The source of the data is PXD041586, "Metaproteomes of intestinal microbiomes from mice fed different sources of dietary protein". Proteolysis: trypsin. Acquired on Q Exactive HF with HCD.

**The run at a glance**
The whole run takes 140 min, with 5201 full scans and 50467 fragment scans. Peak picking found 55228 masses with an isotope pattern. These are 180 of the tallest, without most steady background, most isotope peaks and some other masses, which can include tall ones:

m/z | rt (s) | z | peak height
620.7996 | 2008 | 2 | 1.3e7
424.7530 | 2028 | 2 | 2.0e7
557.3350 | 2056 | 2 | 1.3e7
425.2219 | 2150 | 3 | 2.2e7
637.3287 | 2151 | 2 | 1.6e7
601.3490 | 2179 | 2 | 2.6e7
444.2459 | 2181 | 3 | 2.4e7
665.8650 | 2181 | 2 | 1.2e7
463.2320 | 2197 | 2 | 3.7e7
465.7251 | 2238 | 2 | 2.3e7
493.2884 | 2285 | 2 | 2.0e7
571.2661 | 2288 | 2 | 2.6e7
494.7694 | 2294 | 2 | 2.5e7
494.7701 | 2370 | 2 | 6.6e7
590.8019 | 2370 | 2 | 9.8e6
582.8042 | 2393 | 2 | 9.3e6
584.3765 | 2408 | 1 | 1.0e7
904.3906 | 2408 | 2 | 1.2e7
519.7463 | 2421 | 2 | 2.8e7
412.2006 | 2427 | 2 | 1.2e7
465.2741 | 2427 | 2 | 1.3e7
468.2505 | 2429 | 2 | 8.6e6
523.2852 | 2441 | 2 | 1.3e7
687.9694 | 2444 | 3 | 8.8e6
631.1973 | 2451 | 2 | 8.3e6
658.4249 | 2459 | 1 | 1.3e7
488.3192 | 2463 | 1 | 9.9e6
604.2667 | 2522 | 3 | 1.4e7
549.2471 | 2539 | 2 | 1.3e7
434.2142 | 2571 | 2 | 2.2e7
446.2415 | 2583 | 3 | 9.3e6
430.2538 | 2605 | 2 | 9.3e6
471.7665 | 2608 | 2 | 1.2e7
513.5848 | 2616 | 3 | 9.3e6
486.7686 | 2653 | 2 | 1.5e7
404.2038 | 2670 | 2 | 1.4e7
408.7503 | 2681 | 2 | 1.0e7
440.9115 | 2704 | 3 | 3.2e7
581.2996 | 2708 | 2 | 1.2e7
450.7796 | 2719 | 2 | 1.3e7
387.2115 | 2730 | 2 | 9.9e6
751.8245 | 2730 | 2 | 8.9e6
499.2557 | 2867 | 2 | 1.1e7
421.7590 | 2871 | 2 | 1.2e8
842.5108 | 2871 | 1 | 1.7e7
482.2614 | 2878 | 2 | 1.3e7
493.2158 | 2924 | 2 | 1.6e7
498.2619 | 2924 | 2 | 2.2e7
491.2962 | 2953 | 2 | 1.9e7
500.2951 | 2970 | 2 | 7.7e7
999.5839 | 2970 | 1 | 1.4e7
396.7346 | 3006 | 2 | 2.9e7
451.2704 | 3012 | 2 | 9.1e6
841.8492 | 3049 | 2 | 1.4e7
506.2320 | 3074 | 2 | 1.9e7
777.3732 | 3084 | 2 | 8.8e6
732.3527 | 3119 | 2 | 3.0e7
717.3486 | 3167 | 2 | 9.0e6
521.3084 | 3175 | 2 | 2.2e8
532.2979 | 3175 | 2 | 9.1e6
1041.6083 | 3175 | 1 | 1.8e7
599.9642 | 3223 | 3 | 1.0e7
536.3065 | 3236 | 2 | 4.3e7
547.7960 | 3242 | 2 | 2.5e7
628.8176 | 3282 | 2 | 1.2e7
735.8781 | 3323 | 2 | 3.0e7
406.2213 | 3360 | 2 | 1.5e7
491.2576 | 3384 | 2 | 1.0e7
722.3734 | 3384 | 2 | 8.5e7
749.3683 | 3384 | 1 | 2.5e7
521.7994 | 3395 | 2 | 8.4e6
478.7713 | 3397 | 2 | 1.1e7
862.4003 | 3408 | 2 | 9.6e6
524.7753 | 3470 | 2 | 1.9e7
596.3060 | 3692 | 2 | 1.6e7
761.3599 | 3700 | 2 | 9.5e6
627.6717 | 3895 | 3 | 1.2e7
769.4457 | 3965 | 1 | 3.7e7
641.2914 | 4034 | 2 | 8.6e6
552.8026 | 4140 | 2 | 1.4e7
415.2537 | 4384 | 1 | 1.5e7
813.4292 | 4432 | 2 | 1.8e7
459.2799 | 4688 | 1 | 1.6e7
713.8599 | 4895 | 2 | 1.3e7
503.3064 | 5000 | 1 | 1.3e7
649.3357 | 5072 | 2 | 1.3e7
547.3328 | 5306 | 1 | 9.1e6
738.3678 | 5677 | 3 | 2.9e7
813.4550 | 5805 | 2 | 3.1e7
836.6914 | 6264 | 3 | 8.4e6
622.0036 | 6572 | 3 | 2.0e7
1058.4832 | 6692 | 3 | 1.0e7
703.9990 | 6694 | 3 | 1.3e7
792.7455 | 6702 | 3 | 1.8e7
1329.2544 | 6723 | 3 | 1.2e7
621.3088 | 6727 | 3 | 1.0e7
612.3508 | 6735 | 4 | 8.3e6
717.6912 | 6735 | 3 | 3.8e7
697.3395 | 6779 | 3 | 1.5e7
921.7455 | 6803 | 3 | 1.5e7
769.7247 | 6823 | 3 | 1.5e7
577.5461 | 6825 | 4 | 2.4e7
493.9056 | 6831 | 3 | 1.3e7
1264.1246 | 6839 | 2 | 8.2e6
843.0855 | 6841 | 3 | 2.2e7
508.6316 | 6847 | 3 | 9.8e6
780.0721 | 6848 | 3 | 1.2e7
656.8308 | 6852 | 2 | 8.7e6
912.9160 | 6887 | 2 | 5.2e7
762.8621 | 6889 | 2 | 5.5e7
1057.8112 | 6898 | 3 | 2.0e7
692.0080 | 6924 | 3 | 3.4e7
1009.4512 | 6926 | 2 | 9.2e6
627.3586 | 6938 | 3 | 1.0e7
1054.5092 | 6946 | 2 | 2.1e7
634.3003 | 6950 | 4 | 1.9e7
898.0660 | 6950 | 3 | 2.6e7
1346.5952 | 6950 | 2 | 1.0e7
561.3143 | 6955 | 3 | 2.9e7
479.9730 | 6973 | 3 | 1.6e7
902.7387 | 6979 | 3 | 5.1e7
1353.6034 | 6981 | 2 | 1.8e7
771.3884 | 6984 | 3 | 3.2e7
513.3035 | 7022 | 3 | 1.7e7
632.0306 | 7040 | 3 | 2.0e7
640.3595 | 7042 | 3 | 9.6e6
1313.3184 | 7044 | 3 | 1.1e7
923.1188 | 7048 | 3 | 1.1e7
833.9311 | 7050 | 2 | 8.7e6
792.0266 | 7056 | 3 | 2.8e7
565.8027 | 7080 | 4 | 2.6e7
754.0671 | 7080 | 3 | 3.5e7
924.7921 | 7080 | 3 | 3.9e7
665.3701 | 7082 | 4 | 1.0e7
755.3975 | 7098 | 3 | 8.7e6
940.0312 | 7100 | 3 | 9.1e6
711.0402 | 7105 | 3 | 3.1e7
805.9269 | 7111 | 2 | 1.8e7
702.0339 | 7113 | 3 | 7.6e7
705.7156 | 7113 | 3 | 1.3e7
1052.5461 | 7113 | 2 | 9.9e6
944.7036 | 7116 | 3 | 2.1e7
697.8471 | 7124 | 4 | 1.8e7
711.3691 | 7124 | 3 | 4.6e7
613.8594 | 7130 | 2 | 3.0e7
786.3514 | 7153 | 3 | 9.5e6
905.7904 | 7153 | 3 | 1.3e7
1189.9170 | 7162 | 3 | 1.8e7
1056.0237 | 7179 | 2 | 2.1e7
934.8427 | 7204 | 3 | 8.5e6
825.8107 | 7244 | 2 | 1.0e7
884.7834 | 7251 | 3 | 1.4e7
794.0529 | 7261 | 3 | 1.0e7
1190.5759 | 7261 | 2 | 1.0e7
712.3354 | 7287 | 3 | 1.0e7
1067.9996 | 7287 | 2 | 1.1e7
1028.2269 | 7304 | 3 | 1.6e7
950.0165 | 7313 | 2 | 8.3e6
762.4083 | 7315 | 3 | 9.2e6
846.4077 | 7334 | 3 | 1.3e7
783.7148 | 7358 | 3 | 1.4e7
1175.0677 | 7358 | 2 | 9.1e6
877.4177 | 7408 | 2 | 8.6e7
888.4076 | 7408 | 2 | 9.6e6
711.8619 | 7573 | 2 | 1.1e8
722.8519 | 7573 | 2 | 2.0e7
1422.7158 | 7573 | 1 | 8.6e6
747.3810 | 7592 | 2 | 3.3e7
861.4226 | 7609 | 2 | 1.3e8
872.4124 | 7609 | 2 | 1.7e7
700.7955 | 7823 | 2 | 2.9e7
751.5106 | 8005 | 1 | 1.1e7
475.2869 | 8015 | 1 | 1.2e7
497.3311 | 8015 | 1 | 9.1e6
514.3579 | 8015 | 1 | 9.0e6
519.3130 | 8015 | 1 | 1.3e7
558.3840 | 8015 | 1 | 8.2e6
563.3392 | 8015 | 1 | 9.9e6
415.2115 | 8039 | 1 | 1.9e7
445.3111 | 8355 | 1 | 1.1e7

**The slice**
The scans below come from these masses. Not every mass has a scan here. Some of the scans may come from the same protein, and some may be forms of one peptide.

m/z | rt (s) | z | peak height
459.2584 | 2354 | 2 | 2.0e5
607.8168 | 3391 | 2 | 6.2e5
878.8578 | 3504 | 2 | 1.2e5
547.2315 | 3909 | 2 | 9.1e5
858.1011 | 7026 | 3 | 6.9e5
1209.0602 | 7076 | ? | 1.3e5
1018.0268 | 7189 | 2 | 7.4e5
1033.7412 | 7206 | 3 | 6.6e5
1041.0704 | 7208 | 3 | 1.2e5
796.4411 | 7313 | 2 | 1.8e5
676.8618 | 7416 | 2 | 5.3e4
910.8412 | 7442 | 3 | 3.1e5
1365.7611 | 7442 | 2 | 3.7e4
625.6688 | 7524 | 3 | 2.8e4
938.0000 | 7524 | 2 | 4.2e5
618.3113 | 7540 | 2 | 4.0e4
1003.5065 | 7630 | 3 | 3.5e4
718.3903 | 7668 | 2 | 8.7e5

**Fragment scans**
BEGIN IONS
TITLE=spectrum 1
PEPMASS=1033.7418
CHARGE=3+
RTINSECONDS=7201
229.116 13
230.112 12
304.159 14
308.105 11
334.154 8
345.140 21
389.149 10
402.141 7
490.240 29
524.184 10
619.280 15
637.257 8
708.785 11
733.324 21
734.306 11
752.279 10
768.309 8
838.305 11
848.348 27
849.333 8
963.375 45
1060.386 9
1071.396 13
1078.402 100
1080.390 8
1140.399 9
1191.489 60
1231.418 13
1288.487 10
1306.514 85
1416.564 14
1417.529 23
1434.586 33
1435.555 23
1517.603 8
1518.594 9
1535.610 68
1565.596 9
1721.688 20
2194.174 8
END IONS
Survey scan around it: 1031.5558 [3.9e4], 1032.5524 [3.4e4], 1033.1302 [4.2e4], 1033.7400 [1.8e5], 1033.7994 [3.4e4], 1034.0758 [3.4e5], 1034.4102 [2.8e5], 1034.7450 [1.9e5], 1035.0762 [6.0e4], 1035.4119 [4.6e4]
Fragment ions: [(304.16, "y2 +ER"), (490.24, "y3 +W"), (619.28, "y4 +E"), (733.32, "y5 +N"), (848.35, "y6 +D"), (963.38, "y7 +D"), (1078.40, "y8 +D"), (1191.49, "y9 +L"), (1306.51, "y10 +D"), (1434.59, "y11 +Q"), (1535.61, "y12 +T"), (768.31, "y12(2+)"), (1721.69, "y13 +W"), (229.12, "b2 +ID"), (389.15, "b3 +C(+57.02)"), (637.26, "b5 +TF"), (752.28, "b6 +D"), (1071.40, "b9 +DGF"), (1231.42, "b10 +C(+57.02)"), (1060.39, "y8-H2O"), (1288.49, "y10-H2O"), (1416.56, "y11-H2O"), (1417.53, "y11-NH3"), (708.79, "y11-H2O(2+)"), (1517.60, "y12-H2O"), (1518.59, "y12-NH3"), (230.11, "internal TQ"), (308.11, "internal FC(+57.02)"), (334.15, "internal FW"), (345.14, "internal TQD")]
Suggested sequence: IDC(+57.02)TFDDGFC(+57.02)FWTQDLDDDNEWER
Certainty: 99%
From: Enteropeptidase (Tmprss15, P97435, Mus musculus)

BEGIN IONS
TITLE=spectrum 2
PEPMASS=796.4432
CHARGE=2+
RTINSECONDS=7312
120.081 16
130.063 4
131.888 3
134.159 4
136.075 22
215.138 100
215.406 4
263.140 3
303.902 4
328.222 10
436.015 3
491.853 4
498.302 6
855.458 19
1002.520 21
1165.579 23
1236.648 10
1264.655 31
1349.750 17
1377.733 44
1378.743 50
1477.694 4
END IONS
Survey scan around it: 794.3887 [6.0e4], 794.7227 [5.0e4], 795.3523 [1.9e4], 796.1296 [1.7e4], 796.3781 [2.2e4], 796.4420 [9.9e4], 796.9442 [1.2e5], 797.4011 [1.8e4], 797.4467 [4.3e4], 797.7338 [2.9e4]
Fragment ions: [(215.14, "y2 +PV"), (328.22, "y3 +L"), (498.30, "b4"), (855.46, "b7 +ELD"), (1002.52, "b8 +F"), (1165.58, "b9 +Y"), (1264.66, "b10 +V"), (1377.73, "b11 +L"), (1349.75, "a11"), (263.14, "internal YV"), (120.08, "immonium F"), (136.08, "immonium Y"), (1378.74, "b11+i")]
Suggested sequence: RLLDELDFYVLPV
Certainty: 99%
From: Carboxypeptidase B (Cpb1, B2RS76, Mus musculus)

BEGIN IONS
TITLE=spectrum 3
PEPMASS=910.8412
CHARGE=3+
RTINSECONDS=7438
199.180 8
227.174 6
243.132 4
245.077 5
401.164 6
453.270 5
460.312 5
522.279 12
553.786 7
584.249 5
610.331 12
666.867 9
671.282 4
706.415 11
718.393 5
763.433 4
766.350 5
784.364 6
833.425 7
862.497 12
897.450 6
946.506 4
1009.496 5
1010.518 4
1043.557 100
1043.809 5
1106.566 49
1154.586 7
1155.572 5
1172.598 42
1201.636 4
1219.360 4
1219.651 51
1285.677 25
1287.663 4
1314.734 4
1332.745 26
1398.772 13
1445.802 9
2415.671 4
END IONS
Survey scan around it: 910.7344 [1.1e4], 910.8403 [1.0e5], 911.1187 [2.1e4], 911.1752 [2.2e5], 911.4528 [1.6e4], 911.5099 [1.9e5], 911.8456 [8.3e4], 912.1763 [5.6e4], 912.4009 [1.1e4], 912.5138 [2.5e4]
Fragment ions: [(460.31, "y4"), (718.39, "y6 +EE"), (833.43, "y7 +D"), (946.51, "y8 +L"), (1043.56, "y9 +P"), (522.28, "y9(2+)"), (1172.60, "y10 +E"), (1285.68, "y11 +L"), (1398.77, "y12 +L"), (453.27, "b4"), (706.42, "b7 +GPV"), (763.43, "b8 +G"), (862.50, "b9 +V"), (1106.57, "b11 +ED"), (1219.65, "b12 +L"), (1332.75, "b13 +I"), (1445.80, "b14 +L"), (1154.59, "y10-H2O"), (1155.57, "y10-NH3"), (1201.64, "b12-H2O"), (1314.73, "b13-H2O"), (199.18, "internal LL-CO"), (227.17, "internal LL"), (243.13, "internal LE"), (245.08, "internal ED"), (401.16, "internal GVED"), (584.25, "internal PLDEE"), (671.28, "internal PLDEES")]
Suggested sequence: PLLEGPVGVEDLILLEPLDEESLIK
Certainty: 99%
From: Unconventional myosin-Ia (Myo1a, O88329, Mus musculus)

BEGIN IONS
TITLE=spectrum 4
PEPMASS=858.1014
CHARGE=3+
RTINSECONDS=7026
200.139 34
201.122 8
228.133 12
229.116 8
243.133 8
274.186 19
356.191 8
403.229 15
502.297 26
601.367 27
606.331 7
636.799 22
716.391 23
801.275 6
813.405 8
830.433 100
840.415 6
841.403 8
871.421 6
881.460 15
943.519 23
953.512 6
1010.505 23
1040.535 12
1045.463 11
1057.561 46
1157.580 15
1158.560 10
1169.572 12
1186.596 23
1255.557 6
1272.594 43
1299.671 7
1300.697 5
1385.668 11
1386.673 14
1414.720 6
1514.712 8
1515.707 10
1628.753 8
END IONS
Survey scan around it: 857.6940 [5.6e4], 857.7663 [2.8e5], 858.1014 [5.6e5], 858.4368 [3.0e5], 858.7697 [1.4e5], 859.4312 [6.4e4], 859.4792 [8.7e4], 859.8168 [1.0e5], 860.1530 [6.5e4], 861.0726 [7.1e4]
Fragment ions: [(274.19, "y2 +VR"), (403.23, "y3 +E"), (502.30, "y4 +V"), (601.37, "y5 +V"), (716.39, "y6 +D"), (830.43, "y7 +N"), (943.52, "y8 +I"), (1057.56, "y9 +N"), (1186.60, "y10 +E"), (1299.67, "y11 +L"), (1414.72, "y12 +D"), (228.13, "b2 +NI"), (356.19, "b3 +Q"), (606.33, "b5 +LH"), (881.46, "b7 +FQ"), (1010.51, "b8 +E"), (1157.58, "b9 +F"), (1272.59, "b10 +D"), (636.80, "b10(2+)"), (1385.67, "b11 +L"), (1514.71, "b12 +E"), (1628.75, "b13 +N"), (871.42, "b14(2+) +I"), (813.41, "y7-NH3"), (1040.54, "y9-NH3"), (1169.57, "y10-NH3"), (1255.56, "b10-NH3"), (200.14, "a2"), (201.12, "internal DL-CO"), (229.12, "internal DL"), (243.13, "internal LE"), (1386.67, "b11+i"), (1515.71, "b12+i")]
Suggested sequence: NIQLHFQEFDLENINDVVEVR isolated at M+1
Certainty: 99%
From: Enteropeptidase (Tmprss15, P97435, Mus musculus)

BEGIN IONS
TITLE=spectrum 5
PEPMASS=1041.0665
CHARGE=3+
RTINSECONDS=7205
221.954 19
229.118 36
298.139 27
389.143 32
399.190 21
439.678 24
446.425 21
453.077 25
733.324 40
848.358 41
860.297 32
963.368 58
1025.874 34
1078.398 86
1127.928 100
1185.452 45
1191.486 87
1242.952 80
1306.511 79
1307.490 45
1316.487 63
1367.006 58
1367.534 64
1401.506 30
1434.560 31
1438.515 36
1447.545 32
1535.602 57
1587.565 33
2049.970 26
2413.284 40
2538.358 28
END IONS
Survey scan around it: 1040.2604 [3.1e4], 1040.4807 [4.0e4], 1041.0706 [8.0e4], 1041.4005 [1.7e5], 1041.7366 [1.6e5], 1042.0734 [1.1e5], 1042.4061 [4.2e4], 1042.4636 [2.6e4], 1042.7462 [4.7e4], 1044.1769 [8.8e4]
Against scan 1, this peptide measures about 21.97 Da heavier. Shared peaks include that scan's y5, y6, y7, y8, y9, y10, y11 and y12.
Fragment ions: [(733.32, "y5"), (848.36, "y6 +D"), (963.37, "y7 +D"), (1078.40, "y8 +D"), (1191.49, "y9 +L"), (1306.51, "y10 +D"), (1434.56, "y11 +Q"), (1535.60, "y12 +T"), (1185.45, "y18(2+)"), (1242.95, "y19(2+) +D"), (1316.49, "y20(2+) +F"), (1367.01, "y21(2+) +T"), (229.12, "b2 +ID"), (389.14, "b3 +C(+57.02)"), (1307.49, "y20-H2O(2+)"), (1438.52, "y22-NH3(2+)")]
Suggested sequence: IDC(+57.02)TFDDGFC(+57.02)FWTQDLDDDNEWER with a sodium ion in place of a proton (+21.982 Da); the site is not settled
Certainty: 90%
From: Enteropeptidase (Tmprss15, P97435, Mus musculus)

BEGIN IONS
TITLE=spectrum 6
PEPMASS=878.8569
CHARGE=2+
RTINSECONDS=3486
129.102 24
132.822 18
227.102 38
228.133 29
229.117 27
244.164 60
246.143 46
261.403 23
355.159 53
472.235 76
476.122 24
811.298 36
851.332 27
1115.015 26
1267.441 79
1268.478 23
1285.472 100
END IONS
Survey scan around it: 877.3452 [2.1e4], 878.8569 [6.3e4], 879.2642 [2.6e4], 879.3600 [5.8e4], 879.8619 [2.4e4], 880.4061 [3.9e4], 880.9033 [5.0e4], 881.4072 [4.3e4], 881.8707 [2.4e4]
Fragment ions: [(246.14, "y2 +QV"), (472.24, "y4 +PE"), (811.30, "b7"), (1285.47, "b12"), (228.13, "y2-H2O"), (229.12, "y2-NH3"), (1267.44, "b12-H2O"), (227.10, "internal PE"), (355.16, "internal QPE")]
Suggested sequence: DDADWAHGDSSQPEQV
Certainty: 60%
From: Meprin A subunit alpha (Mep1a, P28825, Mus musculus), if the peptide is right

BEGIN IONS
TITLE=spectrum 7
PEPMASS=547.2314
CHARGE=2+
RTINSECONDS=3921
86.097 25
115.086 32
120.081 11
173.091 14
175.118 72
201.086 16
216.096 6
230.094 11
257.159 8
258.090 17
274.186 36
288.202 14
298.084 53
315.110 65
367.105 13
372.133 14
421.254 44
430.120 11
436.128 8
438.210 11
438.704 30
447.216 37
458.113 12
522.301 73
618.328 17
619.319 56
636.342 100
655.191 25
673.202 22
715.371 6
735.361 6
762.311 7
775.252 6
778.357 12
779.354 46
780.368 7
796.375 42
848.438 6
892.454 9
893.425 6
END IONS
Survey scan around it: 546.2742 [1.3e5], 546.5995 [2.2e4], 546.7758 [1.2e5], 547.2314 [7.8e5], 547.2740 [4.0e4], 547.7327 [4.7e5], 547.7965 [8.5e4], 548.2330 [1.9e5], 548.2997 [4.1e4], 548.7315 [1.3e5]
Fragment ions: [(175.12, "y1 +R"), (274.19, "y2 +V"), (421.25, "y3 +F"), (522.30, "y4 +T"), (636.34, "y5 +N"), (796.38, "y6 +C(+57.02)"), (893.43, "y7 +P"), (447.22, "y7(2+)"), (298.08, "b3 +C(+39.99)GP"), (458.11, "b4 +C(+57.02)"), (673.20, "b6 +NT"), (257.16, "y2-NH3"), (618.33, "y5-H2O"), (619.32, "y5-NH3"), (778.36, "y6-H2O"), (779.35, "y6-NH3"), (438.21, "y7-H2O(2+)"), (438.70, "y7-NH3(2+)"), (655.19, "b6-H2O"), (430.12, "a4"), (216.10, "internal NT"), (230.09, "internal PC(+57.02)-CO"), (258.09, "internal PC(+57.02)"), (315.11, "internal GPC(+57.02)"), (372.13, "internal PC(+57.02)N"), (120.08, "immonium F")]
Suggested sequence: C(+39.99)GPC(+57.02)NTFVR
Certainty: 75%
From: Keratin, type I cuticular Ha3-I (Krt33a, Q8K0Y2, Mus musculus) (or a close relative), a common contaminant, if the peptide is right

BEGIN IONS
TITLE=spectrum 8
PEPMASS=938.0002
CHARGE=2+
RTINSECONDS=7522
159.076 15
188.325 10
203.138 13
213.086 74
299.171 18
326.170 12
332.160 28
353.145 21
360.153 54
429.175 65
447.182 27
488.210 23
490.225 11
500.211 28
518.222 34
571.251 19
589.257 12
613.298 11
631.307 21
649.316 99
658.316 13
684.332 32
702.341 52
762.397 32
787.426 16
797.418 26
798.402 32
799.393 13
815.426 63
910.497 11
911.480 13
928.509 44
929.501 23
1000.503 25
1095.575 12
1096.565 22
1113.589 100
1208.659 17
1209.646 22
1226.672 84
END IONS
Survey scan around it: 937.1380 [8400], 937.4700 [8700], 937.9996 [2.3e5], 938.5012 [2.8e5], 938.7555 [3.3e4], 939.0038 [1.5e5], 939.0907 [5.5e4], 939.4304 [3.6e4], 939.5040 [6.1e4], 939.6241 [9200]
Fragment ions: [(203.14, "y2 +AI"), (649.32, "y6"), (762.40, "y7 +L"), (702.34, "b6"), (815.43, "b7 +I"), (928.51, "b8 +I"), (1113.59, "b10 +GQ"), (1226.67, "b11 +L"), (631.31, "y6-H2O"), (684.33, "b6-H2O"), (797.42, "b7-H2O"), (798.40, "b7-NH3"), (910.50, "b8-H2O"), (911.48, "b8-NH3"), (1095.58, "b10-H2O"), (1096.57, "b10-NH3"), (1208.66, "b11-H2O"), (1209.65, "b11-NH3"), (787.43, "a7"), (159.08, "internal SA"), (213.09, "internal PD"), (299.17, "internal IGQ"), (326.17, "internal LPD"), (360.15, "internal PDF"), (447.18, "internal PDFS"), (488.21, "internal PEFN"), (518.22, "internal PDFSA"), (589.26, "internal PEFNT")]
Suggested sequence: IPEFNTIIGQLPDFSAI
Certainty: 90%
From: Meprin A subunit alpha (Mep1a, P28825, Mus musculus)

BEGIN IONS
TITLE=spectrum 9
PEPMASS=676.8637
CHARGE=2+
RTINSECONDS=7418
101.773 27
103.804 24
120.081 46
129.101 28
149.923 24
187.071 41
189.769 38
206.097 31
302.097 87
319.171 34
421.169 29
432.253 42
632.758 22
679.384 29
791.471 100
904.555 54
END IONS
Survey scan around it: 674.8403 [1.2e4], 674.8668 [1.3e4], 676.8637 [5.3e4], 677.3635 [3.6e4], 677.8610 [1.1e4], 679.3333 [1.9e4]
Fragment ions: [(319.17, "y3 +SGR"), (432.25, "y4 +L"), (791.47, "y7 +LFV"), (904.56, "y8 +L"), (187.07, "b2 +DA"), (302.10, "b3 +D"), (120.08, "immonium F")]
Suggested sequence: DADFLLFVLSGR
Certainty: 99%
From: Beta-conglycinin beta subunit 1 (CG-4, P25974, Glycine max)

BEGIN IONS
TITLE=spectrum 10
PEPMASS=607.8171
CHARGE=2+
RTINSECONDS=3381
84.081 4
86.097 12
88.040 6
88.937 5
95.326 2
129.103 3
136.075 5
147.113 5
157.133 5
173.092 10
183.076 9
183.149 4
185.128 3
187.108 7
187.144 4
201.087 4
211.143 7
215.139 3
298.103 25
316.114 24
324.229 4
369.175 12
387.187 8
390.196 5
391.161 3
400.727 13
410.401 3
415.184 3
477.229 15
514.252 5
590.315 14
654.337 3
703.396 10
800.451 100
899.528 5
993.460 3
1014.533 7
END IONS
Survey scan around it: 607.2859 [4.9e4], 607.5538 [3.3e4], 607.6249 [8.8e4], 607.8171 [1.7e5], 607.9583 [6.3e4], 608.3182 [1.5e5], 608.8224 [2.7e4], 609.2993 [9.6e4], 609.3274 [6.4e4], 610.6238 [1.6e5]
Fragment ions: [(147.11, "y1 +K"), (390.20, "y3 +NE"), (477.23, "y4 +S"), (590.32, "y5 +I"), (703.40, "y6 +L"), (800.45, "y7 +P"), (400.73, "y7(2+)"), (899.53, "y8 +V"), (1014.53, "y9 +D"), (201.09, "b2 +EA"), (316.11, "b3 +D"), (415.18, "b4 +V"), (129.10, "y1-H2O"), (183.08, "b2-H2O"), (298.10, "b3-H2O"), (173.09, "a2"), (387.19, "a4"), (183.15, "internal PL-CO"), (211.14, "internal PL"), (324.23, "internal PLI"), (84.08, "immonium K-NH3"), (86.10, "immonium L/I"), (88.04, "immonium D")]
Suggested sequence: EADVPLISNEK
Certainty: 99%
From: Enteropeptidase (Tmprss15, P97435, Mus musculus)

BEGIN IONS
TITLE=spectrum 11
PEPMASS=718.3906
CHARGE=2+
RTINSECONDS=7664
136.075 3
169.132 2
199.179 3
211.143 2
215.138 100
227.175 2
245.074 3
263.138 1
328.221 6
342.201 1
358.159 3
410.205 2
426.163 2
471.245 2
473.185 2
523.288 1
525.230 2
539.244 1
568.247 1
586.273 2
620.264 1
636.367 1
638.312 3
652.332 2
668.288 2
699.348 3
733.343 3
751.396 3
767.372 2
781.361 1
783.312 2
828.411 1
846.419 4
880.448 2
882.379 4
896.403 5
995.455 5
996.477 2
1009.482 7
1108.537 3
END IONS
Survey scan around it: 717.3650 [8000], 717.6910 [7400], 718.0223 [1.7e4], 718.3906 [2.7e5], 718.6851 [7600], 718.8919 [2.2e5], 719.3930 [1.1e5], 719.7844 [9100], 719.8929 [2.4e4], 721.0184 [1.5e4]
Relative to scan 2, the neutral mass is about 156.11 Da lighter. Shared peaks include that scan's y2 and y3. Shifted by that mass: scan 2's b4 to 342.20 (b3 here), b7 to 699.35 (b6 here), b8 to 846.42 (b7 here), b9 to 1009.48 (b8 here), b10 to 1108.54 (b9 here).
Fragment ions: [(215.14, "y2 +PV"), (328.22, "y3 +L"), (227.18, "b2 +LL"), (342.20, "b3 +D"), (471.25, "b4 +E"), (699.35, "b6 +LD"), (846.42, "b7 +F"), (1009.48, "b8 +Y"), (1108.54, "b9 +V"), (828.41, "b7-H2O"), (199.18, "a2"), (211.14, "internal LP"), (245.07, "internal DE"), (263.14, "internal YV"), (358.16, "internal LDE"), (410.21, "internal FYV"), (426.16, "internal DFY"), (473.19, "internal DELD"), (523.29, "internal FYVL"), (525.23, "internal DFYV"), (539.24, "internal LDFY"), (136.08, "immonium Y")]
Suggested sequence: LLDELDFYVLPV
Certainty: 99%
From: Carboxypeptidase B (Cpb1, B2RS76, Mus musculus)

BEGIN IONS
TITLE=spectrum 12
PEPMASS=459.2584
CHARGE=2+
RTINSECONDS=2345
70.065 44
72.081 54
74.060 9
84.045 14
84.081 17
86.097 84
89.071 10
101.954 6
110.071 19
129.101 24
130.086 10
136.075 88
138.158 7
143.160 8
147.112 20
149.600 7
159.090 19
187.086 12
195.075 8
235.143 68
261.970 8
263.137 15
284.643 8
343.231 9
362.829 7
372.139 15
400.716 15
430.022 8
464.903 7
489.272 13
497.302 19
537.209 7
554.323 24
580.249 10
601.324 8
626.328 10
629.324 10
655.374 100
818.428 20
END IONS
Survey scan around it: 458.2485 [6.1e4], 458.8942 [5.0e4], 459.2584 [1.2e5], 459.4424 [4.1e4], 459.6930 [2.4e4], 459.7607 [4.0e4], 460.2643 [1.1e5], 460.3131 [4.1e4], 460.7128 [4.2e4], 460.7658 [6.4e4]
Fragment ions: [(147.11, "y1 +K"), (343.23, "y3 +PV"), (497.30, "y5 +PG"), (554.32, "y6 +G"), (655.37, "y7 +T"), (818.43, "y8 +Y"), (263.14, "b2 +VY"), (129.10, "y1-H2O"), (130.09, "y1-NH3"), (400.72, "y8-H2O(2+)"), (235.14, "a2"), (70.07, "immonium P"), (72.08, "immonium V"), (74.06, "immonium T"), (84.08, "immonium K-NH3"), (136.08, "immonium Y")]
Suggested sequence: VYTGPGPVK
Certainty: 99%
From: Enteropeptidase (Tmprss15, P97435, Mus musculus)

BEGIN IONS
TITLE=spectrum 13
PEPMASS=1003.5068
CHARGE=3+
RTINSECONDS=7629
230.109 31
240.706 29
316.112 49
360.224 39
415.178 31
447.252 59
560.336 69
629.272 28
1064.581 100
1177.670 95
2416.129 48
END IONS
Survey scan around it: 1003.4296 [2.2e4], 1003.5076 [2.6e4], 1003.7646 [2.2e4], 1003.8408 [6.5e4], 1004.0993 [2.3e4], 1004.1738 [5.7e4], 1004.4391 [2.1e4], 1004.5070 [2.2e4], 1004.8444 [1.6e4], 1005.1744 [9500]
Fragment ions: [(360.22, "y3 +NVK"), (447.25, "y4 +S"), (560.34, "y5 +I"), (1064.58, "y9"), (1177.67, "y10 +L"), (316.11, "b3 +AED"), (415.18, "b4 +V"), (629.27, "b6 +VD")]
Suggested sequence: AEDVVDVENFLEENEVLYEVLISNVK
Certainty: 90%
From: Carboxypeptidase B (Cpb1, B2RS76, Mus musculus)

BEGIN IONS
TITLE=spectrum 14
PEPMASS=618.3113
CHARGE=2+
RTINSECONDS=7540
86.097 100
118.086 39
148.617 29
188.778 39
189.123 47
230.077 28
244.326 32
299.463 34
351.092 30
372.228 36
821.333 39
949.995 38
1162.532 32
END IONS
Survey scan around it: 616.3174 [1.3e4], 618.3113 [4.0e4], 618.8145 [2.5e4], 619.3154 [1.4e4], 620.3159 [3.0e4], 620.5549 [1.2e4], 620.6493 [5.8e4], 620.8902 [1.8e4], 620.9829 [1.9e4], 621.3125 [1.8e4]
Fragment ions: [(118.09, "y1 +V"), (189.12, "y2 +A"), (230.08, "b3 +DGG"), (821.33, "b8"), (86.10, "immonium L/I")]
Suggested sequence: DGGEFDSLLLAV
Certainty: 90%
From: Enteropeptidase (Tmprss15, P97435, Mus musculus)

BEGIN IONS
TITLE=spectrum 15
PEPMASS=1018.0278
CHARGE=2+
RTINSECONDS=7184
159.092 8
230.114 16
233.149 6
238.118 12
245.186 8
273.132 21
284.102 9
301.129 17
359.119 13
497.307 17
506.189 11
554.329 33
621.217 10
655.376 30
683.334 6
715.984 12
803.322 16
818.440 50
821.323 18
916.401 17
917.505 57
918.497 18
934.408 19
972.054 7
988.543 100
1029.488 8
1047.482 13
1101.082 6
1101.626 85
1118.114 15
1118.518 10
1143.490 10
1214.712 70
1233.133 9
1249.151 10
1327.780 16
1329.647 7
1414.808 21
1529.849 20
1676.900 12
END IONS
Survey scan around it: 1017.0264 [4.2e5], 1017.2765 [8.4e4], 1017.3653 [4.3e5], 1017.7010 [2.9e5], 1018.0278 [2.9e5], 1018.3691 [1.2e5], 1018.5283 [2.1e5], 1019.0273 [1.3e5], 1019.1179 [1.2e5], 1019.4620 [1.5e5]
Against scan 14, the neutral mass is about 799.43 Da heavier. Shared peaks include that scan's b8. Moved by the same mass: that scan's y1 to 917.51 (y9 here), y2 to 988.54 (y10 here).
Fragment ions: [(497.31, "y5"), (554.33, "y6 +G"), (655.38, "y7 +T"), (818.44, "y8 +Y"), (917.51, "y9 +V"), (988.54, "y10 +A"), (1101.63, "y11 +L"), (1214.71, "y12 +L"), (1327.78, "y13 +L"), (1414.81, "y14 +S"), (1529.85, "y15 +D"), (1676.90, "y16 +F"), (359.12, "b4"), (506.19, "b5 +F"), (621.22, "b6 +D"), (821.32, "b8 +SL"), (934.41, "b9 +L"), (1047.48, "b10 +L"), (1118.52, "b11 +A"), (803.32, "b8-H2O"), (916.40, "b9-H2O"), (1029.49, "b10-H2O")]
Suggested sequence: DGGEFDSLLLAVYTGPGPVK
Certainty: 99%
From: Enteropeptidase (Tmprss15, P97435, Mus musculus)

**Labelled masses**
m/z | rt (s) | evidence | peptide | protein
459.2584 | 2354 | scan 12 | VYTGPGPVK | Tmprss15
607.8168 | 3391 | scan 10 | EADVPLISNEK | Tmprss15
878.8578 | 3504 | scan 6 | DDADWAHGDSSQPEQV (uncertain) | Mep1a, if the peptide is right
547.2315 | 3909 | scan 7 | C(+39.99)GPC(+57.02)NTFVR (uncertain) | Krt33a (or a close relative), a contaminant, if the peptide is right
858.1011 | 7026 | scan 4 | NIQLHFQEFDLENINDVVEVR isolated at M+1 | Tmprss15
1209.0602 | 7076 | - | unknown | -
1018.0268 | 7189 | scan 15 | DGGEFDSLLLAVYTGPGPVK | Tmprss15
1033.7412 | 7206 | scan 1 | IDC(+57.02)TFDDGFC(+57.02)FWTQDLDDDNEWER | Tmprss15
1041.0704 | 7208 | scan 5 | IDC(+57.02)TFDDGFC(+57.02)FWTQDLDDDNEWER with a sodium ion in place of a proton (+21.982 Da); the site is not settled | Tmprss15
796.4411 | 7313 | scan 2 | RLLDELDFYVLPV | Cpb1
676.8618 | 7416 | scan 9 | DADFLLFVLSGR | CG-4
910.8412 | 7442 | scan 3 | PLLEGPVGVEDLILLEPLDEESLIK | Myo1a
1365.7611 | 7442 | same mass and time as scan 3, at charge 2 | PLLEGPVGVEDLILLEPLDEESLIK | Myo1a
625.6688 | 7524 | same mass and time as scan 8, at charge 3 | IPEFNTIIGQLPDFSAI | Mep1a
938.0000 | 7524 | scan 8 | IPEFNTIIGQLPDFSAI | Mep1a
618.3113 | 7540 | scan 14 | DGGEFDSLLLAV | Tmprss15
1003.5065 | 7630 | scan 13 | AEDVVDVENFLEENEVLYEVLISNVK | Cpb1
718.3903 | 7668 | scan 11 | LLDELDFYVLPV | Cpb1

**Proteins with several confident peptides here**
- Scans 1, 4, 5, 10, 12, 14 and 15: 6 peptides of Enteropeptidase (Tmprss15, P97435, Mus musculus). These scans cover residues 390-413, 608-648 and 980-990 of its 1069 residues.
- Scans 2, 11 and 13: 3 peptides of Carboxypeptidase B (Cpb1, B2RS76, Mus musculus). These scans cover residues 71-96 and 203-215 of its 415 residues.